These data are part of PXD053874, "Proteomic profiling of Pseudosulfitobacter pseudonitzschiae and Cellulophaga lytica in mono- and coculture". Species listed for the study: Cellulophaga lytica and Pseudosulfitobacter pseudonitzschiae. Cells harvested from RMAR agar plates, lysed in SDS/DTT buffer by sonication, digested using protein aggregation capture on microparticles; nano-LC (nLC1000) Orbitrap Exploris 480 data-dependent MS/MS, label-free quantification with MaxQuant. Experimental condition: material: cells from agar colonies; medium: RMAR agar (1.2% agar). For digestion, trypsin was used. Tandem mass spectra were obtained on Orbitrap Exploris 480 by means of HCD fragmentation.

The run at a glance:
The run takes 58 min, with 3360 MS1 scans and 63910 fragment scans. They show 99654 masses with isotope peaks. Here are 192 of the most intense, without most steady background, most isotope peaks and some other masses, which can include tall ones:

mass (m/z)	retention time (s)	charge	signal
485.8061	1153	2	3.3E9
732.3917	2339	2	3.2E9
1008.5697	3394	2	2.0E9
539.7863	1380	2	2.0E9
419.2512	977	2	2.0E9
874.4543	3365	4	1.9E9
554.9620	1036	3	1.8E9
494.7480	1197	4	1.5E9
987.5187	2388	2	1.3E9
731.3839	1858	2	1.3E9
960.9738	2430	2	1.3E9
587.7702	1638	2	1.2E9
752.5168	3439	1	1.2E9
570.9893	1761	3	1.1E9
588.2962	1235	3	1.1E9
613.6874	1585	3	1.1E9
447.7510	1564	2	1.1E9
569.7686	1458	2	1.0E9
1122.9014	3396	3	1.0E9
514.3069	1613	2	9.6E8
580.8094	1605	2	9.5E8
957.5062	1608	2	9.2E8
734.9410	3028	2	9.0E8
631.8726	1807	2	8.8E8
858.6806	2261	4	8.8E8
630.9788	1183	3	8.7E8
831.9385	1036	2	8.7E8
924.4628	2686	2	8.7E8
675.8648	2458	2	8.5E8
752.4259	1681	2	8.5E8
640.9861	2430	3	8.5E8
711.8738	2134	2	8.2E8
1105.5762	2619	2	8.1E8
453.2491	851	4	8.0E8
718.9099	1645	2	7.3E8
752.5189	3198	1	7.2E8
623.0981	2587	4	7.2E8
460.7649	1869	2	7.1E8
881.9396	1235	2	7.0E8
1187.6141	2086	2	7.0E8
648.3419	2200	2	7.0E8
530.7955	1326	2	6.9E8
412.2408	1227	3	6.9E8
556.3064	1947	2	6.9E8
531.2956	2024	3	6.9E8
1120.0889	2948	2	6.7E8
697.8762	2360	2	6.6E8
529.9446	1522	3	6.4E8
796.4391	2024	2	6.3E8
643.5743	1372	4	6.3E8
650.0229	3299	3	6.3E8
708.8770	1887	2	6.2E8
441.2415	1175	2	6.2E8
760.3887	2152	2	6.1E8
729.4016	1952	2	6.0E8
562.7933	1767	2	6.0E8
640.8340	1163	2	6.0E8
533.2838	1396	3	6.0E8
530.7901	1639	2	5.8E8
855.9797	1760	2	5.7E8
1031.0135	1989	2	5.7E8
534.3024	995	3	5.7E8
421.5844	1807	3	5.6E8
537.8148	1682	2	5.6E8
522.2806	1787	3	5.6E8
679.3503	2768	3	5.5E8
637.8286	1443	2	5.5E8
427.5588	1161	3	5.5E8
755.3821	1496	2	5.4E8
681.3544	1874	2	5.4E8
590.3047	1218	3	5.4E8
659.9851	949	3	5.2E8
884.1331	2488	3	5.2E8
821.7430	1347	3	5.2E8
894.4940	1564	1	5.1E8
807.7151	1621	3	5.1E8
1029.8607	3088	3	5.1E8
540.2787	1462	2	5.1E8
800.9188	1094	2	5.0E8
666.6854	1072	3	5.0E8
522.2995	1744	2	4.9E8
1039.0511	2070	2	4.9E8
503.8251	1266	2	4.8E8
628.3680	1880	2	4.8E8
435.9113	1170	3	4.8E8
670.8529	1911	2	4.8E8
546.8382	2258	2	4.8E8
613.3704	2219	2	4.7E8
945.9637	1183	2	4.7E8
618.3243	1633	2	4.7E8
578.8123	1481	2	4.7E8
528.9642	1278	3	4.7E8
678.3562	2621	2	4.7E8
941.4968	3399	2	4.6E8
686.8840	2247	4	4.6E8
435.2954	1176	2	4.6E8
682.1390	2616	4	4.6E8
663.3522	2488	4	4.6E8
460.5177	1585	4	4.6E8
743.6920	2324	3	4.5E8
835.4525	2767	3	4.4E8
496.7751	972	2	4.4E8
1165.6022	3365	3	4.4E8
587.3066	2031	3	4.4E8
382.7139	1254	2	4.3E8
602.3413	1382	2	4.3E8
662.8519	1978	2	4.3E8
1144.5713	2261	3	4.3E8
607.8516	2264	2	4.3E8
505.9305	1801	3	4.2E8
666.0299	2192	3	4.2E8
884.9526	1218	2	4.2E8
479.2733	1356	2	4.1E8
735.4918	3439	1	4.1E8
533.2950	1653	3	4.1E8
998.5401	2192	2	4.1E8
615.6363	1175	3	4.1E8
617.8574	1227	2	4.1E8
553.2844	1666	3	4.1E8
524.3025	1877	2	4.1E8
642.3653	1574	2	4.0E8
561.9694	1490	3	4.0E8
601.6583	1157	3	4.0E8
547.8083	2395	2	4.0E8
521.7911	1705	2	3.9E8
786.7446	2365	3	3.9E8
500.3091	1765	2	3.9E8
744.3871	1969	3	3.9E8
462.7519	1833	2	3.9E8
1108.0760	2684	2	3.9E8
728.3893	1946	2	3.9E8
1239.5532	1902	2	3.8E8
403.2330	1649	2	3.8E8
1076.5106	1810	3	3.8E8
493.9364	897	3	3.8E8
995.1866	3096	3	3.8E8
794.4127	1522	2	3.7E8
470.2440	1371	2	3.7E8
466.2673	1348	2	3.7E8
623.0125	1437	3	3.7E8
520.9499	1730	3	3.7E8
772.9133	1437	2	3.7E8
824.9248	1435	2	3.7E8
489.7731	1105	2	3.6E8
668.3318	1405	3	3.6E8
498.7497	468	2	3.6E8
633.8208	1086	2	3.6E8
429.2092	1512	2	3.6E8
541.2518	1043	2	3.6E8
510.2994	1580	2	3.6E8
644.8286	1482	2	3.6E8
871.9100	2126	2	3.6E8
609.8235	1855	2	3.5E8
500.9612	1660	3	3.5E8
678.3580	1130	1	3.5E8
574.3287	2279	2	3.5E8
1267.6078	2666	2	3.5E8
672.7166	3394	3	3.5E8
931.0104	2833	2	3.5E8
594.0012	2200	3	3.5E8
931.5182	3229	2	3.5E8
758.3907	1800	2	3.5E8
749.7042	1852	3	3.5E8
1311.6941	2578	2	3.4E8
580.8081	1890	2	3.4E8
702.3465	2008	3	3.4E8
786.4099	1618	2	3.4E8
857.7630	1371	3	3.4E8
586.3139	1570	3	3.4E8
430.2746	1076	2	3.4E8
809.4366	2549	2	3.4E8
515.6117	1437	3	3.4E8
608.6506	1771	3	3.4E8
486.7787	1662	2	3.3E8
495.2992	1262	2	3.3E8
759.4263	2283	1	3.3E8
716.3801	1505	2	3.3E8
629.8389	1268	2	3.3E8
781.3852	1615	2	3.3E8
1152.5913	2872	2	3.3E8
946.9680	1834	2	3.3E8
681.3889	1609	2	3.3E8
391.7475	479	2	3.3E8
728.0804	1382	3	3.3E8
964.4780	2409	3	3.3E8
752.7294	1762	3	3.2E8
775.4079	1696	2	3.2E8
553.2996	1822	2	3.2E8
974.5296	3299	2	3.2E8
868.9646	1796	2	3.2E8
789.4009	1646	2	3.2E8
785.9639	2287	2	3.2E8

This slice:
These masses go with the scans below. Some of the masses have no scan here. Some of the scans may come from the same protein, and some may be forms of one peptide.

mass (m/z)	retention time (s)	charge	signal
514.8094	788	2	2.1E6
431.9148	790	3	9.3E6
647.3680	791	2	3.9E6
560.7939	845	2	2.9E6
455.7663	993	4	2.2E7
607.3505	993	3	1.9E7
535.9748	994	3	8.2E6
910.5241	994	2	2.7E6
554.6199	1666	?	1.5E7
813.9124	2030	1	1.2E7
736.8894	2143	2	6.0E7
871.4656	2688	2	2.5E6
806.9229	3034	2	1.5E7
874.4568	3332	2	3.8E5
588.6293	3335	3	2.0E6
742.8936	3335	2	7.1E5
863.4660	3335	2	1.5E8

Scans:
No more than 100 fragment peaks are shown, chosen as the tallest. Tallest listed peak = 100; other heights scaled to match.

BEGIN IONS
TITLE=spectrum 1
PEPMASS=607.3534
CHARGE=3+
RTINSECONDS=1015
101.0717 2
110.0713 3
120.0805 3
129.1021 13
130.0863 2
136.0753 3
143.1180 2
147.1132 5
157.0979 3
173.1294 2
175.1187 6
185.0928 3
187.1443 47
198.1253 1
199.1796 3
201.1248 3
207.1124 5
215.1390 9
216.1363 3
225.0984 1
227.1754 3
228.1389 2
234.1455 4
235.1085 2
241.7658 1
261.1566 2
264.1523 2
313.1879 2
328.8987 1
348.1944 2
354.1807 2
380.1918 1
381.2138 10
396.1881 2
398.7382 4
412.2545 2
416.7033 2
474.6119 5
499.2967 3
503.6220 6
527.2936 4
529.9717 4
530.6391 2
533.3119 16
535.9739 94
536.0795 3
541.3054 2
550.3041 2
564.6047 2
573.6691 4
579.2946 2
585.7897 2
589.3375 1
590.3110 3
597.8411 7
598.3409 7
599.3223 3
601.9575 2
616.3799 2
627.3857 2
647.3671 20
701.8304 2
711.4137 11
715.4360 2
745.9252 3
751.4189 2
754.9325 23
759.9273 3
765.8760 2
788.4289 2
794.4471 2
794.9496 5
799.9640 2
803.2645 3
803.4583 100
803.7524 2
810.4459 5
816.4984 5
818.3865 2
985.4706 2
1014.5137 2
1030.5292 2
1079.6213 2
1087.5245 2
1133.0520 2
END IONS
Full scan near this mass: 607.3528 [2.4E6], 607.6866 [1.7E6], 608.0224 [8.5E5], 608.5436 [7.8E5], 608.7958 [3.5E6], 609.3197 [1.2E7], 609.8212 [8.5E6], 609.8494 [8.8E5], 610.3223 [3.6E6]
Peak assignments: 175.12: y1 +R, 527.29: y5, 264.15: y5++, 810.45: y8 +PSV, 533.31: y10++ +VR, 711.41: y13++ +KVE, 754.93: y14++ +S, 503.62: y14+++, 803.46: y15++ +P, 535.97: y15+++, 573.67: y16+++ +L, 215.14: b2 +TL, 597.84: b11++, 207.11: y4-NH3++, 348.19: y7-H2O++, 745.93: y14-H2O++, 794.45: y15-H2O++, 794.95: y15-NH3++, 381.21: b4-H2O, 589.34: b11-NH3++, 187.14: a2, 157.10: int. PS-CO, 185.09: int. PS, 198.13: int. SK-H2O, 216.14: int. SK, 313.19: int. PSK, 412.25: int. PSKV, 598.34: b11++ isotope
Suggested sequence: TLPSKVEVRPSVPPSAR
Reliability: confident
Next best: none
Protein: 3-oxoacyl-(Acyl-carrier-protein) reductase (Celly_0716, F0RBT3)

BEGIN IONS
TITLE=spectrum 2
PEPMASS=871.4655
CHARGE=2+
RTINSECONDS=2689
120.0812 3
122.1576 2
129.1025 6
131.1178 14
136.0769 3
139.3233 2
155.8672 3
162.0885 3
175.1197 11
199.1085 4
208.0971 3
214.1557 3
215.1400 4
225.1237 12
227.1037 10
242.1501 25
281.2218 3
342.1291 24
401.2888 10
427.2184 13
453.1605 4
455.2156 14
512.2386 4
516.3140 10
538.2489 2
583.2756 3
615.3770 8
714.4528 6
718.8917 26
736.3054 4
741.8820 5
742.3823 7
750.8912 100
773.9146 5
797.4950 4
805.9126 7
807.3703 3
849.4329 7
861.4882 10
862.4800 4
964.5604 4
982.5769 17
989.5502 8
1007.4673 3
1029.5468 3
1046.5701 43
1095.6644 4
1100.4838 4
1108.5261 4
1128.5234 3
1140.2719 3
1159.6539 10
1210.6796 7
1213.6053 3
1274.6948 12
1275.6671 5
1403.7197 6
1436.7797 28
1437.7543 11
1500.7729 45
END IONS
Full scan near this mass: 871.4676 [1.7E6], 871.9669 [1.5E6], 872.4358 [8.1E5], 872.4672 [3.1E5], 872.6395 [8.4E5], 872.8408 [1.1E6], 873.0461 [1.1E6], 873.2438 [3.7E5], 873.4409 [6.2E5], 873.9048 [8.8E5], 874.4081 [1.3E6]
Peak assignments: 175.12: y1 +R, 401.29: y3 +LI, 516.31: y4 +D, 615.38: y5 +V, 714.45: y6 +V, 861.49: y7 +M[Oxidation], 989.55: y8 +Q, 1046.57: y9 +G, 1159.65: y10 +I, 1274.69: y11 +D, 1403.72: y12 +E, 1500.77: y13 +P, 750.89: y13++, 242.15: b2 +IQ, 583.28: b5 +PED, 797.50: y7-CH4SO, 982.58: y9-CH4SO, 1029.55: y9-NH3, 1210.68: y11-CH4SO, 1436.78: y13-CH4SO, 718.89: y13-CH4SO++, 741.88: y13-H2O++, 742.38: y13-NH3++, 805.91: y14-H2O++, 225.12: b2-NH3, 214.16: a2, 199.11: int. PE-CO, 227.10: int. PE, 342.13: int. PED, 455.22: int. PEDI, 512.24: int. PEDIG
Suggested sequence: IQPEDIGQM[Oxidation]VVDLIR
Reliability: confident
Next best: none
Protein: 3-oxoacyl-(Acyl-carrier-protein) reductase (Celly_0716, F0RBT3)

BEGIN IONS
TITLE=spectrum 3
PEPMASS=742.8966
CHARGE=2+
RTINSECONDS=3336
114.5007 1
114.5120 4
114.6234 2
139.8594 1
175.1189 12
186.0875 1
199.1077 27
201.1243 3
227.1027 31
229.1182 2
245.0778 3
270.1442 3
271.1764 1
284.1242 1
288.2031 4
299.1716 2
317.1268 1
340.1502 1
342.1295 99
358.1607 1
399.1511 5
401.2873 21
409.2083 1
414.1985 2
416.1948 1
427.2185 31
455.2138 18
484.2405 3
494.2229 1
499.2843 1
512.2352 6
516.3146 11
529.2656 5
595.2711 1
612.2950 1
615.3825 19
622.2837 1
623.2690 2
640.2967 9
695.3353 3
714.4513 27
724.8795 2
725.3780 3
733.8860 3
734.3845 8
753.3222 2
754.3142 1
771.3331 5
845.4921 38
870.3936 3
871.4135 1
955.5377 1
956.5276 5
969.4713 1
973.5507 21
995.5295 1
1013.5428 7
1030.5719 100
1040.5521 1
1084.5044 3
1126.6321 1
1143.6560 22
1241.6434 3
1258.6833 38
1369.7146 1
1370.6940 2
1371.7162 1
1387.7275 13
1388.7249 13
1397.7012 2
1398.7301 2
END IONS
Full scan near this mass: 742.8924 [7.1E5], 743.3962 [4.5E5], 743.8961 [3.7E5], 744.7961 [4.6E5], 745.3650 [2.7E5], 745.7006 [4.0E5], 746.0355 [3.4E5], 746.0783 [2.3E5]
Compared with scan 2, the neutral mass is about 257.14 Da lighter. The peaks in common include that scan's y1, y3, y4, y5 and y6.
Peak assignments: 175.12: y1 +R, 288.20: y2 +I, 401.29: y3 +L, 516.31: y4 +D, 615.38: y5 +V, 714.45: y6 +V, 845.49: y7 +M, 973.55: y8 +Q, 1030.57: y9 +G, 1143.66: y10 +I, 1258.68: y11 +D, 1387.73: y12 +E, 227.10: b2 +PE, 342.13: b3 +D, 455.21: b4 +I, 512.24: b5 +G, 640.30: b6 +Q, 771.33: b7 +M, 969.47: b9 +VV, 1084.50: b10 +D, 271.18: y2-NH3, 499.28: y4-NH3, 955.54: y8-H2O, 956.53: y8-NH3, 1013.54: y9-NH3, 1126.63: y10-NH3, 1369.71: y12-H2O, 1370.69: y12-NH3, 494.22: b5-H2O, 622.28: b6-H2O, 623.27: b6-NH3, 753.32: b7-H2O, 754.31: b7-NH3, 199.11: a2, 427.22: a4, 484.24: a5, 612.30: a6, 733.89: precursor-H2O++, 734.38: precursor-NH3++, 186.09: int. GQ, 201.12: int. DI-CO, 229.12: int. DI, 245.08: int. ED, 299.17: int. IGQ, 317.13: int. GQM, 340.15: int. EDI-H2O, 358.16: int. EDI, 414.20: int. DIGQ, 416.19: int. GQMV, 1388.72: y12 isotope
Suggested sequence: PEDIGQMVVDLIR
Reliability: confident
Next best: none
Protein: 3-oxoacyl-(Acyl-carrier-protein) reductase (Celly_0716, F0RBT3)

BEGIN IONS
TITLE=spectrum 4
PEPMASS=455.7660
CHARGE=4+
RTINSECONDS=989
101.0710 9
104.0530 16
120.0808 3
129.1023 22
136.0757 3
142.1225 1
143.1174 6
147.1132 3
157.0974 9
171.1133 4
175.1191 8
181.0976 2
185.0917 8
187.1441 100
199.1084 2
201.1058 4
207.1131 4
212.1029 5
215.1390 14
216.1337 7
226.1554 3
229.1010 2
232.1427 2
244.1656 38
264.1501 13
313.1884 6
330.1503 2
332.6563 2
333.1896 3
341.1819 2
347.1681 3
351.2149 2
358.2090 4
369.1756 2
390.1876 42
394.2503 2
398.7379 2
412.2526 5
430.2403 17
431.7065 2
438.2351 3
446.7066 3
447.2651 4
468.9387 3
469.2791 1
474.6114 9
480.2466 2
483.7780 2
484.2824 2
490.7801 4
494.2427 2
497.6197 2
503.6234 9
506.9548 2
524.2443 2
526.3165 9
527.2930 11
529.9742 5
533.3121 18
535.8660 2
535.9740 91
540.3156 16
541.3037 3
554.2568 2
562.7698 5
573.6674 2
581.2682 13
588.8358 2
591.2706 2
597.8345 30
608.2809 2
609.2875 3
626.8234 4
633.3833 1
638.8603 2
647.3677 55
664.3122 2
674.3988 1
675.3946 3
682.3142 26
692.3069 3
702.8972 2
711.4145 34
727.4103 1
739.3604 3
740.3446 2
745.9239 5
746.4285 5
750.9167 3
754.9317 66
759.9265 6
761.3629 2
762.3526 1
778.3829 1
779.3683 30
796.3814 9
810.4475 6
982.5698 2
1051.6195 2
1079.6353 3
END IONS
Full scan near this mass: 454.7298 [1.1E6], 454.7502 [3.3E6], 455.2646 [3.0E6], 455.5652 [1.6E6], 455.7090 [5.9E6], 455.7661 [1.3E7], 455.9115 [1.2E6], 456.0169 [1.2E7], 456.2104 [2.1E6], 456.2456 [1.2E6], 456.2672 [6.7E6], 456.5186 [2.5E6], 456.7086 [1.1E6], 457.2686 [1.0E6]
Same neutral mass as scan 1, in a different charge state and at about the same time. Shared peaks include scan 1's y5++, y8, y10++, y13++, y14++, y14+++, y15+++ and y16+++.
Peak assignments: 175.12: y1 +R, 333.19: y3 +SA, 430.24: y4 +P, 527.29: y5 +P, 264.15: y5++, 810.45: y8 +PSV, 483.78: y9++ +R, 533.31: y10++ +V, 711.41: y13++ +KVE, 474.61: y13+++, 754.93: y14++ +S, 503.62: y14+++, 535.97: y15+++ +P, 573.67: y16+++ +L, 215.14: b2 +TL, 207.11: y4-NH3++, 702.90: y13-NH3++, 745.92: y14-H2O++, 588.84: b11-H2O++, 638.86: b12-NH3++, 187.14: a2, 157.10: int. PS-CO, 185.09: int. PS, 216.13: int. SK, 313.19: int. PSK, 412.25: int. PSKV, 484.28: y9++ isotope, 746.43: y14-H2O++ isotope
Suggested sequence: TLPSKVEVRPSVPPSAR
Reliability: confident
Next best: none
Protein: 3-oxoacyl-(Acyl-carrier-protein) reductase (Celly_0716, F0RBT3)
Looks chimeric with: MPTGSFDR, charge 2, m/z 455.71; its peaks: 229.10: b2, 330.15: b3, 524.24: y4, 581.27: y5, 682.31: y6, 779.37: y7

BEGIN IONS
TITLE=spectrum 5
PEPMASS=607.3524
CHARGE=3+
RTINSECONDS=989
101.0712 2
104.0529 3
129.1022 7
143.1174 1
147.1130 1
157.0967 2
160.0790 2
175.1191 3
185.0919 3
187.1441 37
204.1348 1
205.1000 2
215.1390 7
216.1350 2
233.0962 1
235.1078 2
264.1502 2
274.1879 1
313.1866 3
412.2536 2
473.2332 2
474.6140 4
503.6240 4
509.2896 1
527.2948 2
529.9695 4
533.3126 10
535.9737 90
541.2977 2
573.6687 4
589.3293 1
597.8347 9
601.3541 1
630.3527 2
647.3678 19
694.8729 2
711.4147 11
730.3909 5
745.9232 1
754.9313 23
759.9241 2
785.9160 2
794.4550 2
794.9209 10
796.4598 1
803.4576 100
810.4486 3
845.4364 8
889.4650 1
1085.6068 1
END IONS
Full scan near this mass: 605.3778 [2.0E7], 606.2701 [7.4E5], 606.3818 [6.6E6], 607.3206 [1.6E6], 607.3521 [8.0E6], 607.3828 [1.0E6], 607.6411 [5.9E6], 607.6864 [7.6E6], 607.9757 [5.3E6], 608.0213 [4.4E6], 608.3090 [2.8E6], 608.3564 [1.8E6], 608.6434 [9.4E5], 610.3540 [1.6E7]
Same neutral mass as scan 4, in a different charge state and at about the same time. Recurring here: scan 4's y5++, y8, y10++, y13++, y14++, y14+++, y15+++ and y16+++.
Peak assignments: 175.12: y1 +R, 527.29: y5, 264.15: y5++, 810.45: y8 +PSV, 533.31: y10++ +VR, 711.41: y13++ +KVE, 754.93: y14++ +S, 503.62: y14+++, 803.46: y15++ +P, 535.97: y15+++, 573.67: y16+++ +L, 215.14: b2 +TL, 745.92: y14-H2O++, 794.46: y15-H2O++, 589.33: b11-NH3++, 187.14: a2, 601.35: precursor-H2O+++, 157.10: int. PS-CO, 185.09: int. PS, 216.14: int. SK, 313.19: int. PSK, 412.25: int. PSKV, 541.30: int. PSKVE
Suggested sequence: TLPSKVEVRPSVPPSAR
Reliability: confident
Next best: none
Protein: 3-oxoacyl-(Acyl-carrier-protein) reductase (Celly_0716, F0RBT3)

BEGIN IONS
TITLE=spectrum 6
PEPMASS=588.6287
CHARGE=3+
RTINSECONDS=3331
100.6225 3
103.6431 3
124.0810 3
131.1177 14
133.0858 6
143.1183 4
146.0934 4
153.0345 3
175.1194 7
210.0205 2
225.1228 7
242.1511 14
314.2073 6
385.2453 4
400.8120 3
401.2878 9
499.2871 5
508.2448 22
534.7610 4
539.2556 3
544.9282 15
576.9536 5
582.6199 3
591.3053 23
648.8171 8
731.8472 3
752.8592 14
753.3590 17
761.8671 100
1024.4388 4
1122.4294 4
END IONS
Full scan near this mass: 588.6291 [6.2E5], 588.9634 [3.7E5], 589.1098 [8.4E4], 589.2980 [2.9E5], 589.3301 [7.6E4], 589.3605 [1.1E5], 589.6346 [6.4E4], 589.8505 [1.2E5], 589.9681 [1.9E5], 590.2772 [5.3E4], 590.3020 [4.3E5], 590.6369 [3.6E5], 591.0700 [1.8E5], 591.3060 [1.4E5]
Peak assignments: 175.12: y1 +R, 401.29: y3 +LI, 534.76: y9++, 591.31: y10++ +I, 648.82: y11++ +D, 761.87: y13++ +PE, 508.24: y13+++, 242.15: b2 +IQ, 752.86: y13-H2O++, 753.36: y13-NH3++, 225.12: b2-NH3, 582.62: precursor-H2O+++
Suggested sequence: IQPEDIGQMVVDLIR, carrying a calcium ion in place of two protons (+37.947 Da) at an undetermined site
Reliability: tentative
Next best: none
Protein: 3-oxoacyl-(Acyl-carrier-protein) reductase (Celly_0716, F0RBT3), if the peptide is right

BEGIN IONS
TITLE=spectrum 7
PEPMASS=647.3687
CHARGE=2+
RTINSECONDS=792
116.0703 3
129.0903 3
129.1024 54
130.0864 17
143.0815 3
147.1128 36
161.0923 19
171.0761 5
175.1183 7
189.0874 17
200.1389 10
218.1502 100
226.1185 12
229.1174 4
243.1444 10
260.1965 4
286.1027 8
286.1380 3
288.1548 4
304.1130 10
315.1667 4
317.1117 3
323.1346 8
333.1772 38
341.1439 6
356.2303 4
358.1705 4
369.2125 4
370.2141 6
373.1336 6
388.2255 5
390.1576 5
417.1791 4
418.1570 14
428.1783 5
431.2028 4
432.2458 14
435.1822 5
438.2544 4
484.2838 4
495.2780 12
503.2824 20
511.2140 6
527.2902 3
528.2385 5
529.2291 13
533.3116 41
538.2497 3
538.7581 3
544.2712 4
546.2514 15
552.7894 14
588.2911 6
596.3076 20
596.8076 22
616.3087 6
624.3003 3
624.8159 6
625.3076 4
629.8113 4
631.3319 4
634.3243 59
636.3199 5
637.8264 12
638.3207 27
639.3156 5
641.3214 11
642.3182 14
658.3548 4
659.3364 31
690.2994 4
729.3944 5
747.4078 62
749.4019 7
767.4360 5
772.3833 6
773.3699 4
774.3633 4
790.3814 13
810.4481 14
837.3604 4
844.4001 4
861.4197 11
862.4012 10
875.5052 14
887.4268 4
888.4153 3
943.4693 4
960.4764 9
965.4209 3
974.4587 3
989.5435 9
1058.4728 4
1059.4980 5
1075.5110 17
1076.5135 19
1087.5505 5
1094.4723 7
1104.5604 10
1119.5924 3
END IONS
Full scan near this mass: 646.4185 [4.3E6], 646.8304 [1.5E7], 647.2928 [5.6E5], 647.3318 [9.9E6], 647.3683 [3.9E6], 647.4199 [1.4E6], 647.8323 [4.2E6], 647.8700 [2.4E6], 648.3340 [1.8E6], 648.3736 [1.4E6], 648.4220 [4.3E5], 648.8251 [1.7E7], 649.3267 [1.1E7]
Against scan 4, this peptide measures about 526.31 Da lighter. Shared peaks include that scan's y1, y5, y8 and y10++.
Peak assignments: 175.12: y1 +R, 527.29: y5, 810.45: y8 +PSV, 533.31: y10++ +VR, 229.12: b2 +VE, 484.28: b4 +VR, 767.44: b7 +PSV
Suggested sequence: VEVRPSVPPSAR
Reliability: fairly confident
Next best: none
Protein: 3-oxoacyl-(Acyl-carrier-protein) reductase (Celly_0716, F0RBT3)
Looks chimeric with: TSDNKIMAVDAK, charge 2, m/z 646.83; its peaks: 147.11: y1, 189.09: b2, 218.15: y2, 304.11: b3, 333.18: y3, 418.16: b4, 432.25: y4, 503.28: y5, 546.25: b5, 634.32: y6, 659.34: b6, 747.41: y7, 960.48: b9, 989.54: y9, 1075.51: b10, 1104.56: y10

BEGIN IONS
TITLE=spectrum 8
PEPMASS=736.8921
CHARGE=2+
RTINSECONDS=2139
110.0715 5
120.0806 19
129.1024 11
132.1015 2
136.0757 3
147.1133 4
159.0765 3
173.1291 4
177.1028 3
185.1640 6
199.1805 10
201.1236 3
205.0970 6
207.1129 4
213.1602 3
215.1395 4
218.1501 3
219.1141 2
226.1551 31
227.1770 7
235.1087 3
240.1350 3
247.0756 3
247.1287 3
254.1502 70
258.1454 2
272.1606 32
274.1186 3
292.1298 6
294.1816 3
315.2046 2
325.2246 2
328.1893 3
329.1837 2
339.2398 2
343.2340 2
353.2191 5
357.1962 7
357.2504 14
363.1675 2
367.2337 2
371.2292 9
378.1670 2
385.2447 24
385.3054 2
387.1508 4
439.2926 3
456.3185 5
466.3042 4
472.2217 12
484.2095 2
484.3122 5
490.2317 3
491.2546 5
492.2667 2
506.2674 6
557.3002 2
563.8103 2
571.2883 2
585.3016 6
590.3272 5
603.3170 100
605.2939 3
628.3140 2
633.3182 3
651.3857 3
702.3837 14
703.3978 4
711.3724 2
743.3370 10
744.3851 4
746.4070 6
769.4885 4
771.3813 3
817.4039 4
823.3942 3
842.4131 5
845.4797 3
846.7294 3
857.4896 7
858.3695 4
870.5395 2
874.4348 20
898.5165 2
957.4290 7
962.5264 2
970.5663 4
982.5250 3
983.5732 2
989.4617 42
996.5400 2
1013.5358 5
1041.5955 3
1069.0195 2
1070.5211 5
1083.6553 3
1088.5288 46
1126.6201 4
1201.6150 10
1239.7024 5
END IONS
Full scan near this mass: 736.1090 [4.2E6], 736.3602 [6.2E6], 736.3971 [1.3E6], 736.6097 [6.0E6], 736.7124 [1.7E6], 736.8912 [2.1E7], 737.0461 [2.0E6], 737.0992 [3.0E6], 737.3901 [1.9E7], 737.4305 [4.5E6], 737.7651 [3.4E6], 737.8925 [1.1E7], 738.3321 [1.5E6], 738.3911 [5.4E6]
Peak assignments: no ion series assigned
Suggested sequence: unknown
Seems to contain ions of: KGPIFSNIILIDEINRAPAK, charge 3, m/z 737.10; its peaks: 147.11: y1, 218.15: y2, 315.20: y3, 857.49: b8, 898.52: y8, 970.57: b9, 1013.54: y9, 1083.66: b10, 1126.62: y10, 1239.70: y11

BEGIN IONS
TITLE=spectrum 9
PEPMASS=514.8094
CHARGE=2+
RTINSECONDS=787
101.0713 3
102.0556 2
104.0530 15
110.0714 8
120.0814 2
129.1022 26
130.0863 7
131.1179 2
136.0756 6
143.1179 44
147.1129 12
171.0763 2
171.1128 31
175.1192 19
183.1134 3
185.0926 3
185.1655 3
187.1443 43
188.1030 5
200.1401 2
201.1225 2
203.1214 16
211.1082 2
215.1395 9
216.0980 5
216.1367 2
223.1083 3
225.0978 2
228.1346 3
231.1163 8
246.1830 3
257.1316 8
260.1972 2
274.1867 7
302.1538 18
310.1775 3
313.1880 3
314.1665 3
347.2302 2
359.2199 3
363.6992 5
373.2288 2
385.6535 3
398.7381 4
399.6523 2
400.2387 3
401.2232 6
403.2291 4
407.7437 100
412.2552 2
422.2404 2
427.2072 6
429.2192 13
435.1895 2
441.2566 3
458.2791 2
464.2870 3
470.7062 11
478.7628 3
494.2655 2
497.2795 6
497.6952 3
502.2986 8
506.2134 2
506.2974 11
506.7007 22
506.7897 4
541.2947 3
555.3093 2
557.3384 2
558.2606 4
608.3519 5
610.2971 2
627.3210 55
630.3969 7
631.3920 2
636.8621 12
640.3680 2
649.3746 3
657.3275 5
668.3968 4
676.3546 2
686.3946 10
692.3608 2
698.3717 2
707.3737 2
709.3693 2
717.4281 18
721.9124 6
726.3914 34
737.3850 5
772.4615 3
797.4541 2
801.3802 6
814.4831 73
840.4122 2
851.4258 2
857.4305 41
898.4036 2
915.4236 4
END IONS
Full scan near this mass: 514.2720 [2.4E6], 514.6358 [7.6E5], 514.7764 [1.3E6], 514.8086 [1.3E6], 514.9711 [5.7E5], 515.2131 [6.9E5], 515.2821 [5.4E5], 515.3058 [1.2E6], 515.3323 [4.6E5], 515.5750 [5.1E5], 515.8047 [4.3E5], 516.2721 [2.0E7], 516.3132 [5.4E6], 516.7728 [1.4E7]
Compared with scan 4, this peptide measures about 791.43 Da lighter. Recurring here: that scan's b2 and y1. Moved by the same mass, divided by the ion's charge: scan 4's y14++ to 359.22 (y6++ here).
Peak assignments: 175.12: y1 +R, 274.19: y2 +V, 403.23: y3 +E, 502.30: y4 +V, 630.40: y5 +K, 717.43: y6 +S, 359.22: y6++, 814.48: y7 +P, 407.74: y7++, 464.29: y8++ +L, 215.14: b2 +TL, 797.45: y7-NH3, 398.74: y7-H2O++, 187.14: a2, 506.30: precursor-NH3++, 313.19: int. PSK, 412.26: int. PSKV, 640.37: int. PSKVEV, 102.06: E immonium
Suggested sequence: TLPSKVEVR
Reliability: confident
Next best: none
Protein: 3-oxoacyl-(Acyl-carrier-protein) reductase (Celly_0716, F0RBT3)

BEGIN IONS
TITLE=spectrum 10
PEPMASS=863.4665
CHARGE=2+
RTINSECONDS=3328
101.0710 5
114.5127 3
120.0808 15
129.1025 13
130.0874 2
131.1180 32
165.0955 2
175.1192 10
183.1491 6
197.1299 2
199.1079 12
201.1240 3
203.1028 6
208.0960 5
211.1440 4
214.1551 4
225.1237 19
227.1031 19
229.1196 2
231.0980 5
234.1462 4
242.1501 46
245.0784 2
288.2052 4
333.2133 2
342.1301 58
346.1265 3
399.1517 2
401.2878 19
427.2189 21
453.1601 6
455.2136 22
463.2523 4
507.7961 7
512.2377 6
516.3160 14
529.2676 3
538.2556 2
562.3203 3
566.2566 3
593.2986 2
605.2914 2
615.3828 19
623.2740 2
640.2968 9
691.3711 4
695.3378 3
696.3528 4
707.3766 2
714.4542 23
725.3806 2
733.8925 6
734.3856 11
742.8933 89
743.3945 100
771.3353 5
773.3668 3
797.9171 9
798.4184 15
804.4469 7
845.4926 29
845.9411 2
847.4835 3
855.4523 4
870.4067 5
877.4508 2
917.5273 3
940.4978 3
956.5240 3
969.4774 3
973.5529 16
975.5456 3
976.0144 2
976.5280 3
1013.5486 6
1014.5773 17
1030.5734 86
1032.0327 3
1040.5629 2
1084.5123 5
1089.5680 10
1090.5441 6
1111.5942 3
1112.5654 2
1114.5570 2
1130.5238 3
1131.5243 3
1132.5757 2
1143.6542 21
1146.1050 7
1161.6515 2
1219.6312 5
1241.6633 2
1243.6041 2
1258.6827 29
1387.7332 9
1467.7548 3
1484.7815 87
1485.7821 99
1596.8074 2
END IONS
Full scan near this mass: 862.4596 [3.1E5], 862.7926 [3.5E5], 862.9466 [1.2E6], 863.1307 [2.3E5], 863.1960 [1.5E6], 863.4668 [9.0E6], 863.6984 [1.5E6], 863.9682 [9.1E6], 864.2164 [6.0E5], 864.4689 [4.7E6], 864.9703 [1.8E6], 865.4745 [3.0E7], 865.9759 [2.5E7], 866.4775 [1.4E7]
Compared with scan 2, this peptide measures about 16.00 Da lighter. Recurring here: that scan's b2, y1, y3, y4, y5 and y6. Shifted by that mass: scan 2's y7 to 845.49, y8 to 973.55, y9 to 1030.57, y10 to 1143.65, y11 to 1258.68.
Peak assignments: 175.12: y1 +R, 288.21: y2 +I, 401.29: y3 +L, 516.32: y4 +D, 615.38: y5 +V, 714.45: y6 +V, 845.49: y7 +M, 973.55: y8 +Q, 1030.57: y9 +G, 1143.65: y10 +I, 1258.68: y11 +D, 1387.73: y12 +E, 1484.78: y13 +P, 742.89: y13++, 242.15: b2 +IQ, 696.35: b6, 956.52: y8-NH3, 1013.55: y9-NH3, 1241.66: y11-NH3, 1467.75: y13-NH3, 733.89: y13-H2O++, 734.39: y13-NH3++, 797.92: y14-H2O++, 225.12: b2-NH3, 214.16: a2, 199.11: int. PE-CO, 201.12: int. DI-CO, 227.10: int. PE, 229.12: int. DI, 245.08: int. ED, 342.13: int. PED, 455.21: int. PEDI, 512.24: int. PEDIG, 640.30: int. PEDIGQ, 101.07: Q immonium, 743.39: y13++ isotope, 798.42: y14-H2O++ isotope, 1485.78: y13 isotope
Suggested sequence: IQPEDIGQMVVDLIR
Reliability: confident
Next best: none
Protein: 3-oxoacyl-(Acyl-carrier-protein) reductase (Celly_0716, F0RBT3)

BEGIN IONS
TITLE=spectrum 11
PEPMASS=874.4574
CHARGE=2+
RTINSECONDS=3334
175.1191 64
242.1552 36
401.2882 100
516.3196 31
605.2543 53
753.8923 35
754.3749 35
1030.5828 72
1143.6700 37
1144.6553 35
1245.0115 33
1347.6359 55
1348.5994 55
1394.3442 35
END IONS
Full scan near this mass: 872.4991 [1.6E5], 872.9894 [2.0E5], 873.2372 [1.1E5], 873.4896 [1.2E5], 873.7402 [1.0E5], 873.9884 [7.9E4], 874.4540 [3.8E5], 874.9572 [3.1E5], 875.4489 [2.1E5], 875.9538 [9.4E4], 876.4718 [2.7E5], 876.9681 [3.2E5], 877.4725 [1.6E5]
Peak assignments: 175.12: y1 +R, 401.29: y3 +LI, 516.32: y4 +D, 1030.58: y9, 1143.67: y10 +I, 753.89: y13++ +PE[Cation:Na]D, 242.16: b2 +IQ, 605.25: b5 +PE[Cation:Na]D, 1347.64: b12
Suggested sequence: IQPEDIGQMVVDLIR and a sodium ion in place of a proton (+21.982 Da), position not fixed by the fragments
Reliability: tentative
Next best: none
Protein: 3-oxoacyl-(Acyl-carrier-protein) reductase (Celly_0716, F0RBT3), if the peptide is right

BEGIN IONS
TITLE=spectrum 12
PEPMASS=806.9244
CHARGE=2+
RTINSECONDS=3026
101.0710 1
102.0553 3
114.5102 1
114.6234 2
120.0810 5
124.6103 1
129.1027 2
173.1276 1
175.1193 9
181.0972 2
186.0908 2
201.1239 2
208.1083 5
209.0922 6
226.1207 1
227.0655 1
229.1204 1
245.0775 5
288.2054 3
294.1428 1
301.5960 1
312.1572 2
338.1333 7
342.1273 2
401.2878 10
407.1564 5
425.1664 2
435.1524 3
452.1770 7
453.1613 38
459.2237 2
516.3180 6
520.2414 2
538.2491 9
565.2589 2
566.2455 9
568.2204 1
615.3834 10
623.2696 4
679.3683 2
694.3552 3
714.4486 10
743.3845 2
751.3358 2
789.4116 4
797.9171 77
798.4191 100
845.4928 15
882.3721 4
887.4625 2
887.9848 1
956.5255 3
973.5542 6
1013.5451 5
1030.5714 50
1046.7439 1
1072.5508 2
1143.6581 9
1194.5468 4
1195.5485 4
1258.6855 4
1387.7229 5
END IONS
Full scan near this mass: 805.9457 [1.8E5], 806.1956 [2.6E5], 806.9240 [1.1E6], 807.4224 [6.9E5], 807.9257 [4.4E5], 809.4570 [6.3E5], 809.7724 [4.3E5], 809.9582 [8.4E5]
Relative to scan 10, this peptide measures about 113.08 Da lighter. The peaks in common include scan 10's y5, y6, y7, y8, y9, y10, y11 and y12.
Peak assignments: 175.12: y1 +R, 288.21: y2 +I, 401.29: y3 +L, 516.32: y4 +D, 615.38: y5 +V, 714.45: y6 +V, 845.49: y7 +M, 973.55: y8 +Q, 1030.57: y9 +G, 1143.66: y10 +I, 1258.69: y11 +D, 1387.72: y12 +E, 226.12: b2 +QP, 956.53: y8-NH3, 1013.55: y9-NH3, 208.11: b2-H2O, 209.09: b2-NH3, 338.13: b3-NH3, 452.18: b4-H2O, 453.16: b4-NH3, 565.26: b5-H2O, 566.25: b5-NH3, 623.27: b6-NH3, 751.34: b7-NH3, 882.37: b8-NH3, 1194.55: b11-H2O, 1195.55: b11-NH3, 101.07: a1, 797.92: precursor-H2O++, 798.42: precursor-NH3++, 201.12: int. DI-CO, 227.07: int. ED-H2O, 229.12: int. DI, 245.08: int. ED, 342.13: int. PED, 102.06: E immonium
Suggested sequence: QPEDIGQMVVDLIR
Reliability: confident
Next best: none
Protein: 3-oxoacyl-(Acyl-carrier-protein) reductase (Celly_0716, F0RBT3)

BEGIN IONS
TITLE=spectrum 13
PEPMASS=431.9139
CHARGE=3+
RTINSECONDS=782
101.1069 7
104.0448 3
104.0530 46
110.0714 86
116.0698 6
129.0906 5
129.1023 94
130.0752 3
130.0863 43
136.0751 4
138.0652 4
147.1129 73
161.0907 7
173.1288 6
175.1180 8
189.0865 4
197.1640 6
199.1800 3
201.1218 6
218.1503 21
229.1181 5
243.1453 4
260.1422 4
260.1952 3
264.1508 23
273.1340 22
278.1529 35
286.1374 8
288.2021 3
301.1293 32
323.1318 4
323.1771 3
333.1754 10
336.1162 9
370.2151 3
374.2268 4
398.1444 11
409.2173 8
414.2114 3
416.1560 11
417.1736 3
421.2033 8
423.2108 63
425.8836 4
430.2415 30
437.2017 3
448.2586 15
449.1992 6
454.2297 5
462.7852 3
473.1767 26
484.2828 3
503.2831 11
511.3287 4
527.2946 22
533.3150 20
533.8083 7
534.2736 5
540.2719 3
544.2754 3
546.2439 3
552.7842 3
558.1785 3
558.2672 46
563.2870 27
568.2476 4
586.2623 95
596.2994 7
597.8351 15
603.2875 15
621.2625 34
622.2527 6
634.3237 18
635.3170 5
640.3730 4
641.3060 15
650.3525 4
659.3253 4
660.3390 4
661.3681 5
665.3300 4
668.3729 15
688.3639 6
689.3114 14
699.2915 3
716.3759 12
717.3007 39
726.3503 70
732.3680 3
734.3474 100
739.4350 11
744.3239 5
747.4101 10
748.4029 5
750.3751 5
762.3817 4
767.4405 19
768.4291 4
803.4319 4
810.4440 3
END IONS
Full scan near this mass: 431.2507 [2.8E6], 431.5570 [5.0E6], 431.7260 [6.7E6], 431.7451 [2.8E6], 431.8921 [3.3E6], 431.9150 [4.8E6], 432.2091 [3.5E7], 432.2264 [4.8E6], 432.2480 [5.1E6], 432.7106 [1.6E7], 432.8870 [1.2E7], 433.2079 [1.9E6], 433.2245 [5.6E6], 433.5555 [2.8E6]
Same neutral mass as scan 7, at another charge and at about the same time. Recurring here: that scan's b2, b4, b7, y1, y5, y8 and y10++.
Peak assignments: 175.12: y1 +R, 430.24: y4 +PSA, 527.29: y5 +P, 264.15: y5++, 810.44: y8 +PSV, 533.32: y10++ +VR, 597.84: y11++ +E, 229.12: b2 +VE, 484.28: b4 +VR, 668.37: b6 +PS, 767.44: b7 +V, 201.12: a2
Suggested sequence: VEVRPSVPPSAR
Reliability: fairly confident
Next best: none
Protein: 3-oxoacyl-(Acyl-carrier-protein) reductase (Celly_0716, F0RBT3)
Looks chimeric with: HYDGLMK, charge 2, m/z 432.21; its peaks: 147.11: y1, 278.15: y2, 301.13: b2, 416.16: b3, 448.26: y4, 473.18: b4, 563.29: y5, 586.26: b5, 717.30: b6, 726.35: y6

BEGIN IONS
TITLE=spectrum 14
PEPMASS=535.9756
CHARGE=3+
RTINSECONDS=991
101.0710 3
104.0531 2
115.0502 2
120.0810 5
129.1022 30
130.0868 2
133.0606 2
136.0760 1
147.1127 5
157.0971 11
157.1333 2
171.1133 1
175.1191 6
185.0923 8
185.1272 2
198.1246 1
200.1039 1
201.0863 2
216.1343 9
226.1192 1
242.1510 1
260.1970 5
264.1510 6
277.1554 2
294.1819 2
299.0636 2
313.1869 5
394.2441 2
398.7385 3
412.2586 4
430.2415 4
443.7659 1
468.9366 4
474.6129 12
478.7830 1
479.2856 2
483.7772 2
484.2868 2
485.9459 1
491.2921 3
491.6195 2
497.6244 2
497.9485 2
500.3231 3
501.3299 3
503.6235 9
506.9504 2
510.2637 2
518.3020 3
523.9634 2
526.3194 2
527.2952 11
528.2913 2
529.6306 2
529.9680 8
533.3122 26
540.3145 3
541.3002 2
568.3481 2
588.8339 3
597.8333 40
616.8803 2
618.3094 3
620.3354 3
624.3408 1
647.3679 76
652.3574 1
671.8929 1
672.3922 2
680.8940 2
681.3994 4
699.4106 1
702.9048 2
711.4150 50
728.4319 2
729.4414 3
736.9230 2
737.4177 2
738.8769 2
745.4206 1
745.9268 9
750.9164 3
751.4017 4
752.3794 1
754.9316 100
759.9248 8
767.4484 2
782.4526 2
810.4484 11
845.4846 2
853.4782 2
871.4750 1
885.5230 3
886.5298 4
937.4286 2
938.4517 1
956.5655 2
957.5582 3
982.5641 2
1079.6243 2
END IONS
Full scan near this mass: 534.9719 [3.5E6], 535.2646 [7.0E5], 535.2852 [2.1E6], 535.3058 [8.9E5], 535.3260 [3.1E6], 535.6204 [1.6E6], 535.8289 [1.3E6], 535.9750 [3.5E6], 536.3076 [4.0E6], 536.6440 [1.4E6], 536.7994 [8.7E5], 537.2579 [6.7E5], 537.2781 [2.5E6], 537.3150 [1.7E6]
Relative to scan 4, this peptide measures about 214.13 Da lighter. Recurring here: that scan's y5++, y8, y9++, y10++, y13++, y13+++, y14++ and y14+++.
Peak assignments: 175.12: y1 +R, 430.24: y4 +PSA, 527.30: y5 +P, 264.15: y5++, 810.45: y8 +PSV, 483.78: y9++ +R, 533.31: y10++ +V, 597.83: y11++ +E, 647.37: y12++ +V, 711.42: y13++ +K, 474.61: y13+++, 754.93: y14++ +S, 503.62: y14+++, 185.09: b2 +PS, 313.19: b3 +K, 157.10: b3++, 412.26: b4 +V, 541.30: b5 +E, 398.74: b7++ +VR, 1079.62: b10 +PSV, 540.31: b10++, 510.26: y5-NH3, 702.90: y13-NH3++, 745.93: y14-H2O++, 394.24: b4-H2O, 529.97: precursor-H2O+++, 198.12: int. SK-H2O, 216.13: int. SK, 294.18: int. VPP, 484.29: int. VEVR
Suggested sequence: PSKVEVRPSVPPSAR
Reliability: confident
Next best: none
Protein: 3-oxoacyl-(Acyl-carrier-protein) reductase (Celly_0716, F0RBT3)

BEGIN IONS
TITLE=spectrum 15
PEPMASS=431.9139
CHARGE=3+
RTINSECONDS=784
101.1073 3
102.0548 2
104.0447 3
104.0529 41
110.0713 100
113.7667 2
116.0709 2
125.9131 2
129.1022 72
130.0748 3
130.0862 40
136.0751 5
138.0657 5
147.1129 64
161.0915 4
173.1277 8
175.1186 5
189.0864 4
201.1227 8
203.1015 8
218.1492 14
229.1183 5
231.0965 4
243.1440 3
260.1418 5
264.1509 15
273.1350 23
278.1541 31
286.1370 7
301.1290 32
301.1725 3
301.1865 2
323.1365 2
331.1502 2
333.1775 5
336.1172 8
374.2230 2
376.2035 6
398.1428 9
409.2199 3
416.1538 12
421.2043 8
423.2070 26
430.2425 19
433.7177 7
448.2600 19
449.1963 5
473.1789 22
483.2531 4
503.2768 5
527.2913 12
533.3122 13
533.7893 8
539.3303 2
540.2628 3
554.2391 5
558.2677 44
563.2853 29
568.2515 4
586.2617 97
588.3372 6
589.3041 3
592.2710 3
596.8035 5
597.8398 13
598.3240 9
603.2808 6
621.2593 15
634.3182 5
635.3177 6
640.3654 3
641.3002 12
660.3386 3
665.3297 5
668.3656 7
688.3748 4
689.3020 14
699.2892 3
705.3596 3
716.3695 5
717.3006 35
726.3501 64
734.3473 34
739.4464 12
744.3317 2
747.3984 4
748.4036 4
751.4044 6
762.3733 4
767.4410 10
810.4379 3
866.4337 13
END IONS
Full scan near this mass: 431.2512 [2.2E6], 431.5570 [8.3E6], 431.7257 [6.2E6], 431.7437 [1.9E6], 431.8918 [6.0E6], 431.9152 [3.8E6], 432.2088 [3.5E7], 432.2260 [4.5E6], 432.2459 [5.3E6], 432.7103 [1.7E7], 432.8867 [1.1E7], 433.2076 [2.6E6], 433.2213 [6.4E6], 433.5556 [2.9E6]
The same precursor as scan 13 and at about the same time. The peaks in common include scan 13's b7, y1, y4, y5, y5++, y8, y10++ and y11++.
Peak assignments: 175.12: y1 +R, 430.24: y4 +PSA, 527.29: y5 +P, 264.15: y5++, 810.44: y8 +PSV, 533.31: y10++ +VR, 597.84: y11++ +E, 229.12: b2 +VE, 668.37: b6, 767.44: b7 +V, 201.12: a2, 739.45: a7, 102.05: E immonium
Suggested sequence: VEVRPSVPPSAR
Reliability: fairly confident
Next best: none
Protein: 3-oxoacyl-(Acyl-carrier-protein) reductase (Celly_0716, F0RBT3)
Looks chimeric with: HYDGLMK, charge 2, m/z 432.21; its peaks: 147.11: y1, 278.15: y2, 301.13: b2, 416.15: b3, 448.26: y4, 473.18: b4, 563.29: y5, 586.26: b5, 717.30: b6, 726.35: y6

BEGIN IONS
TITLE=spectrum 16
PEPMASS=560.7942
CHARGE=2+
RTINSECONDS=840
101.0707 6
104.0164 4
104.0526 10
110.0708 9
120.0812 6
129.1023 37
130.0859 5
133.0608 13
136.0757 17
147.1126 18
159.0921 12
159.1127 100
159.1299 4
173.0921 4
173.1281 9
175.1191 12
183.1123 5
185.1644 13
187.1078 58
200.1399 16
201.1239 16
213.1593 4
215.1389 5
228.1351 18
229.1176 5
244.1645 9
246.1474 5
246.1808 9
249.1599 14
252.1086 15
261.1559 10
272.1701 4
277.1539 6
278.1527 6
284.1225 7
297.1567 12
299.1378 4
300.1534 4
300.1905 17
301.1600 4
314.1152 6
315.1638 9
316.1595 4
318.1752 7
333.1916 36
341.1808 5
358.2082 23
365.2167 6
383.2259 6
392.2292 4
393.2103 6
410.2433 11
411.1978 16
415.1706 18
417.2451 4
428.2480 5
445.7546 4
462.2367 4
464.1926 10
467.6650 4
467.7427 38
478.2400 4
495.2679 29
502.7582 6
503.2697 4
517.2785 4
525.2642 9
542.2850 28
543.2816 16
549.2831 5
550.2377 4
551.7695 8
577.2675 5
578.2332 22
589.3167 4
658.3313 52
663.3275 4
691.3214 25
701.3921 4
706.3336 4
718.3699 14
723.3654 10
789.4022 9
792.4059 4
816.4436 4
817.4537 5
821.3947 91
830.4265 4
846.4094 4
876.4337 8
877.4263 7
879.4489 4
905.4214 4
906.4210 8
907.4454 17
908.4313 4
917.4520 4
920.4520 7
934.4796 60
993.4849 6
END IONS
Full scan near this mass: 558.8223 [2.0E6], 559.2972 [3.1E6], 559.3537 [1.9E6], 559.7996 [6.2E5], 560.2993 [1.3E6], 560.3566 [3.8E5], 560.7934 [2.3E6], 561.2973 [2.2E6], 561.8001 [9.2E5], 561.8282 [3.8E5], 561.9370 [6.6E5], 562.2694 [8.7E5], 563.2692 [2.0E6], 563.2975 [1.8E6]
Peak assignments: 147.11: y1 +K, 244.16: y2 +P, 358.21: y3 +N, 495.27: y4 +H, 658.33: y5 +Y, 821.39: y6 +Y, 411.20: y6++, 934.48: y7 +I, 467.74: y7++, 517.28: y8++ +V, 187.11: b2 +SV, 300.19: b3 +I, 877.43: b7, 129.10: y1-H2O, 130.09: y1-NH3, 341.18: y3-NH3, 478.24: y4-NH3, 917.45: y7-NH3, 159.11: a2, 185.16: int. VI-CO, 213.16: int. VI, 249.16: int. IY-CO, 252.11: int. HN, 277.15: int. IY, 415.17: int. YHN, 464.19: int. YYH, 578.23: int. YYHN, 110.07: H immonium, 136.08: Y immonium
Suggested sequence: SVIYYHNPK
Reliability: confident
Next best: none
Protein: Peptide methionine sulfoxide reductase MsrA (msrA, F0RDZ1)

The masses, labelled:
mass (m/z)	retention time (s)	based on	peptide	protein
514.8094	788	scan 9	TLPSKVEVR	3-oxoacyl-(Acyl-carrier-protein) reductase (F0RBT3)
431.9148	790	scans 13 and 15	VEVRPSVPPSAR	3-oxoacyl-(Acyl-carrier-protein) reductase (F0RBT3)
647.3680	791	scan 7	VEVRPSVPPSAR	3-oxoacyl-(Acyl-carrier-protein) reductase (F0RBT3)
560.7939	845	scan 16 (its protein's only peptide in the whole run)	SVIYYHNPK	msrA (rests on one peptide)
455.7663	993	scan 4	TLPSKVEVRPSVPPSAR	3-oxoacyl-(Acyl-carrier-protein) reductase (F0RBT3)
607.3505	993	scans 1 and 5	TLPSKVEVRPSVPPSAR	3-oxoacyl-(Acyl-carrier-protein) reductase (F0RBT3)
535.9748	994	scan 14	PSKVEVRPSVPPSAR	3-oxoacyl-(Acyl-carrier-protein) reductase (F0RBT3)
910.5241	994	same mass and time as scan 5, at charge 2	TLPSKVEVRPSVPPSAR	3-oxoacyl-(Acyl-carrier-protein) reductase (F0RBT3)
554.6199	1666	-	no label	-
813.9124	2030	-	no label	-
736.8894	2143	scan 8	no label	-
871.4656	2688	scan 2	IQPEDIGQM[Oxidation]VVDLIR	3-oxoacyl-(Acyl-carrier-protein) reductase (F0RBT3)
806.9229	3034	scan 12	QPEDIGQMVVDLIR	3-oxoacyl-(Acyl-carrier-protein) reductase (F0RBT3)
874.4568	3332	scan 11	IQPEDIGQMVVDLIR with a sodium ion in place of a proton (+21.982 Da); the site is not settled (only a guess)	3-oxoacyl-(Acyl-carrier-protein) reductase (F0RBT3), if the peptide is right
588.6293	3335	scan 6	IQPEDIGQMVVDLIR and a calcium ion in place of two protons (+37.947 Da), position not fixed by the fragments (only a guess)	3-oxoacyl-(Acyl-carrier-protein) reductase (F0RBT3), if the peptide is right
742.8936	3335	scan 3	PEDIGQMVVDLIR	3-oxoacyl-(Acyl-carrier-protein) reductase (F0RBT3)
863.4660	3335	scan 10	IQPEDIGQMVVDLIR	3-oxoacyl-(Acyl-carrier-protein) reductase (F0RBT3)

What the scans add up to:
- Scans 1, 2, 3, 4, 5, 7, 9, 10, 12, 13, 14 and 15: 7 peptides of 3-oxoacyl-(Acyl-carrier-protein) reductase (Celly_0716, F0RBT3). These scans cover residues 201-215 and 220-236 of its 237 residues. Scans 6 and 11 may belong here too.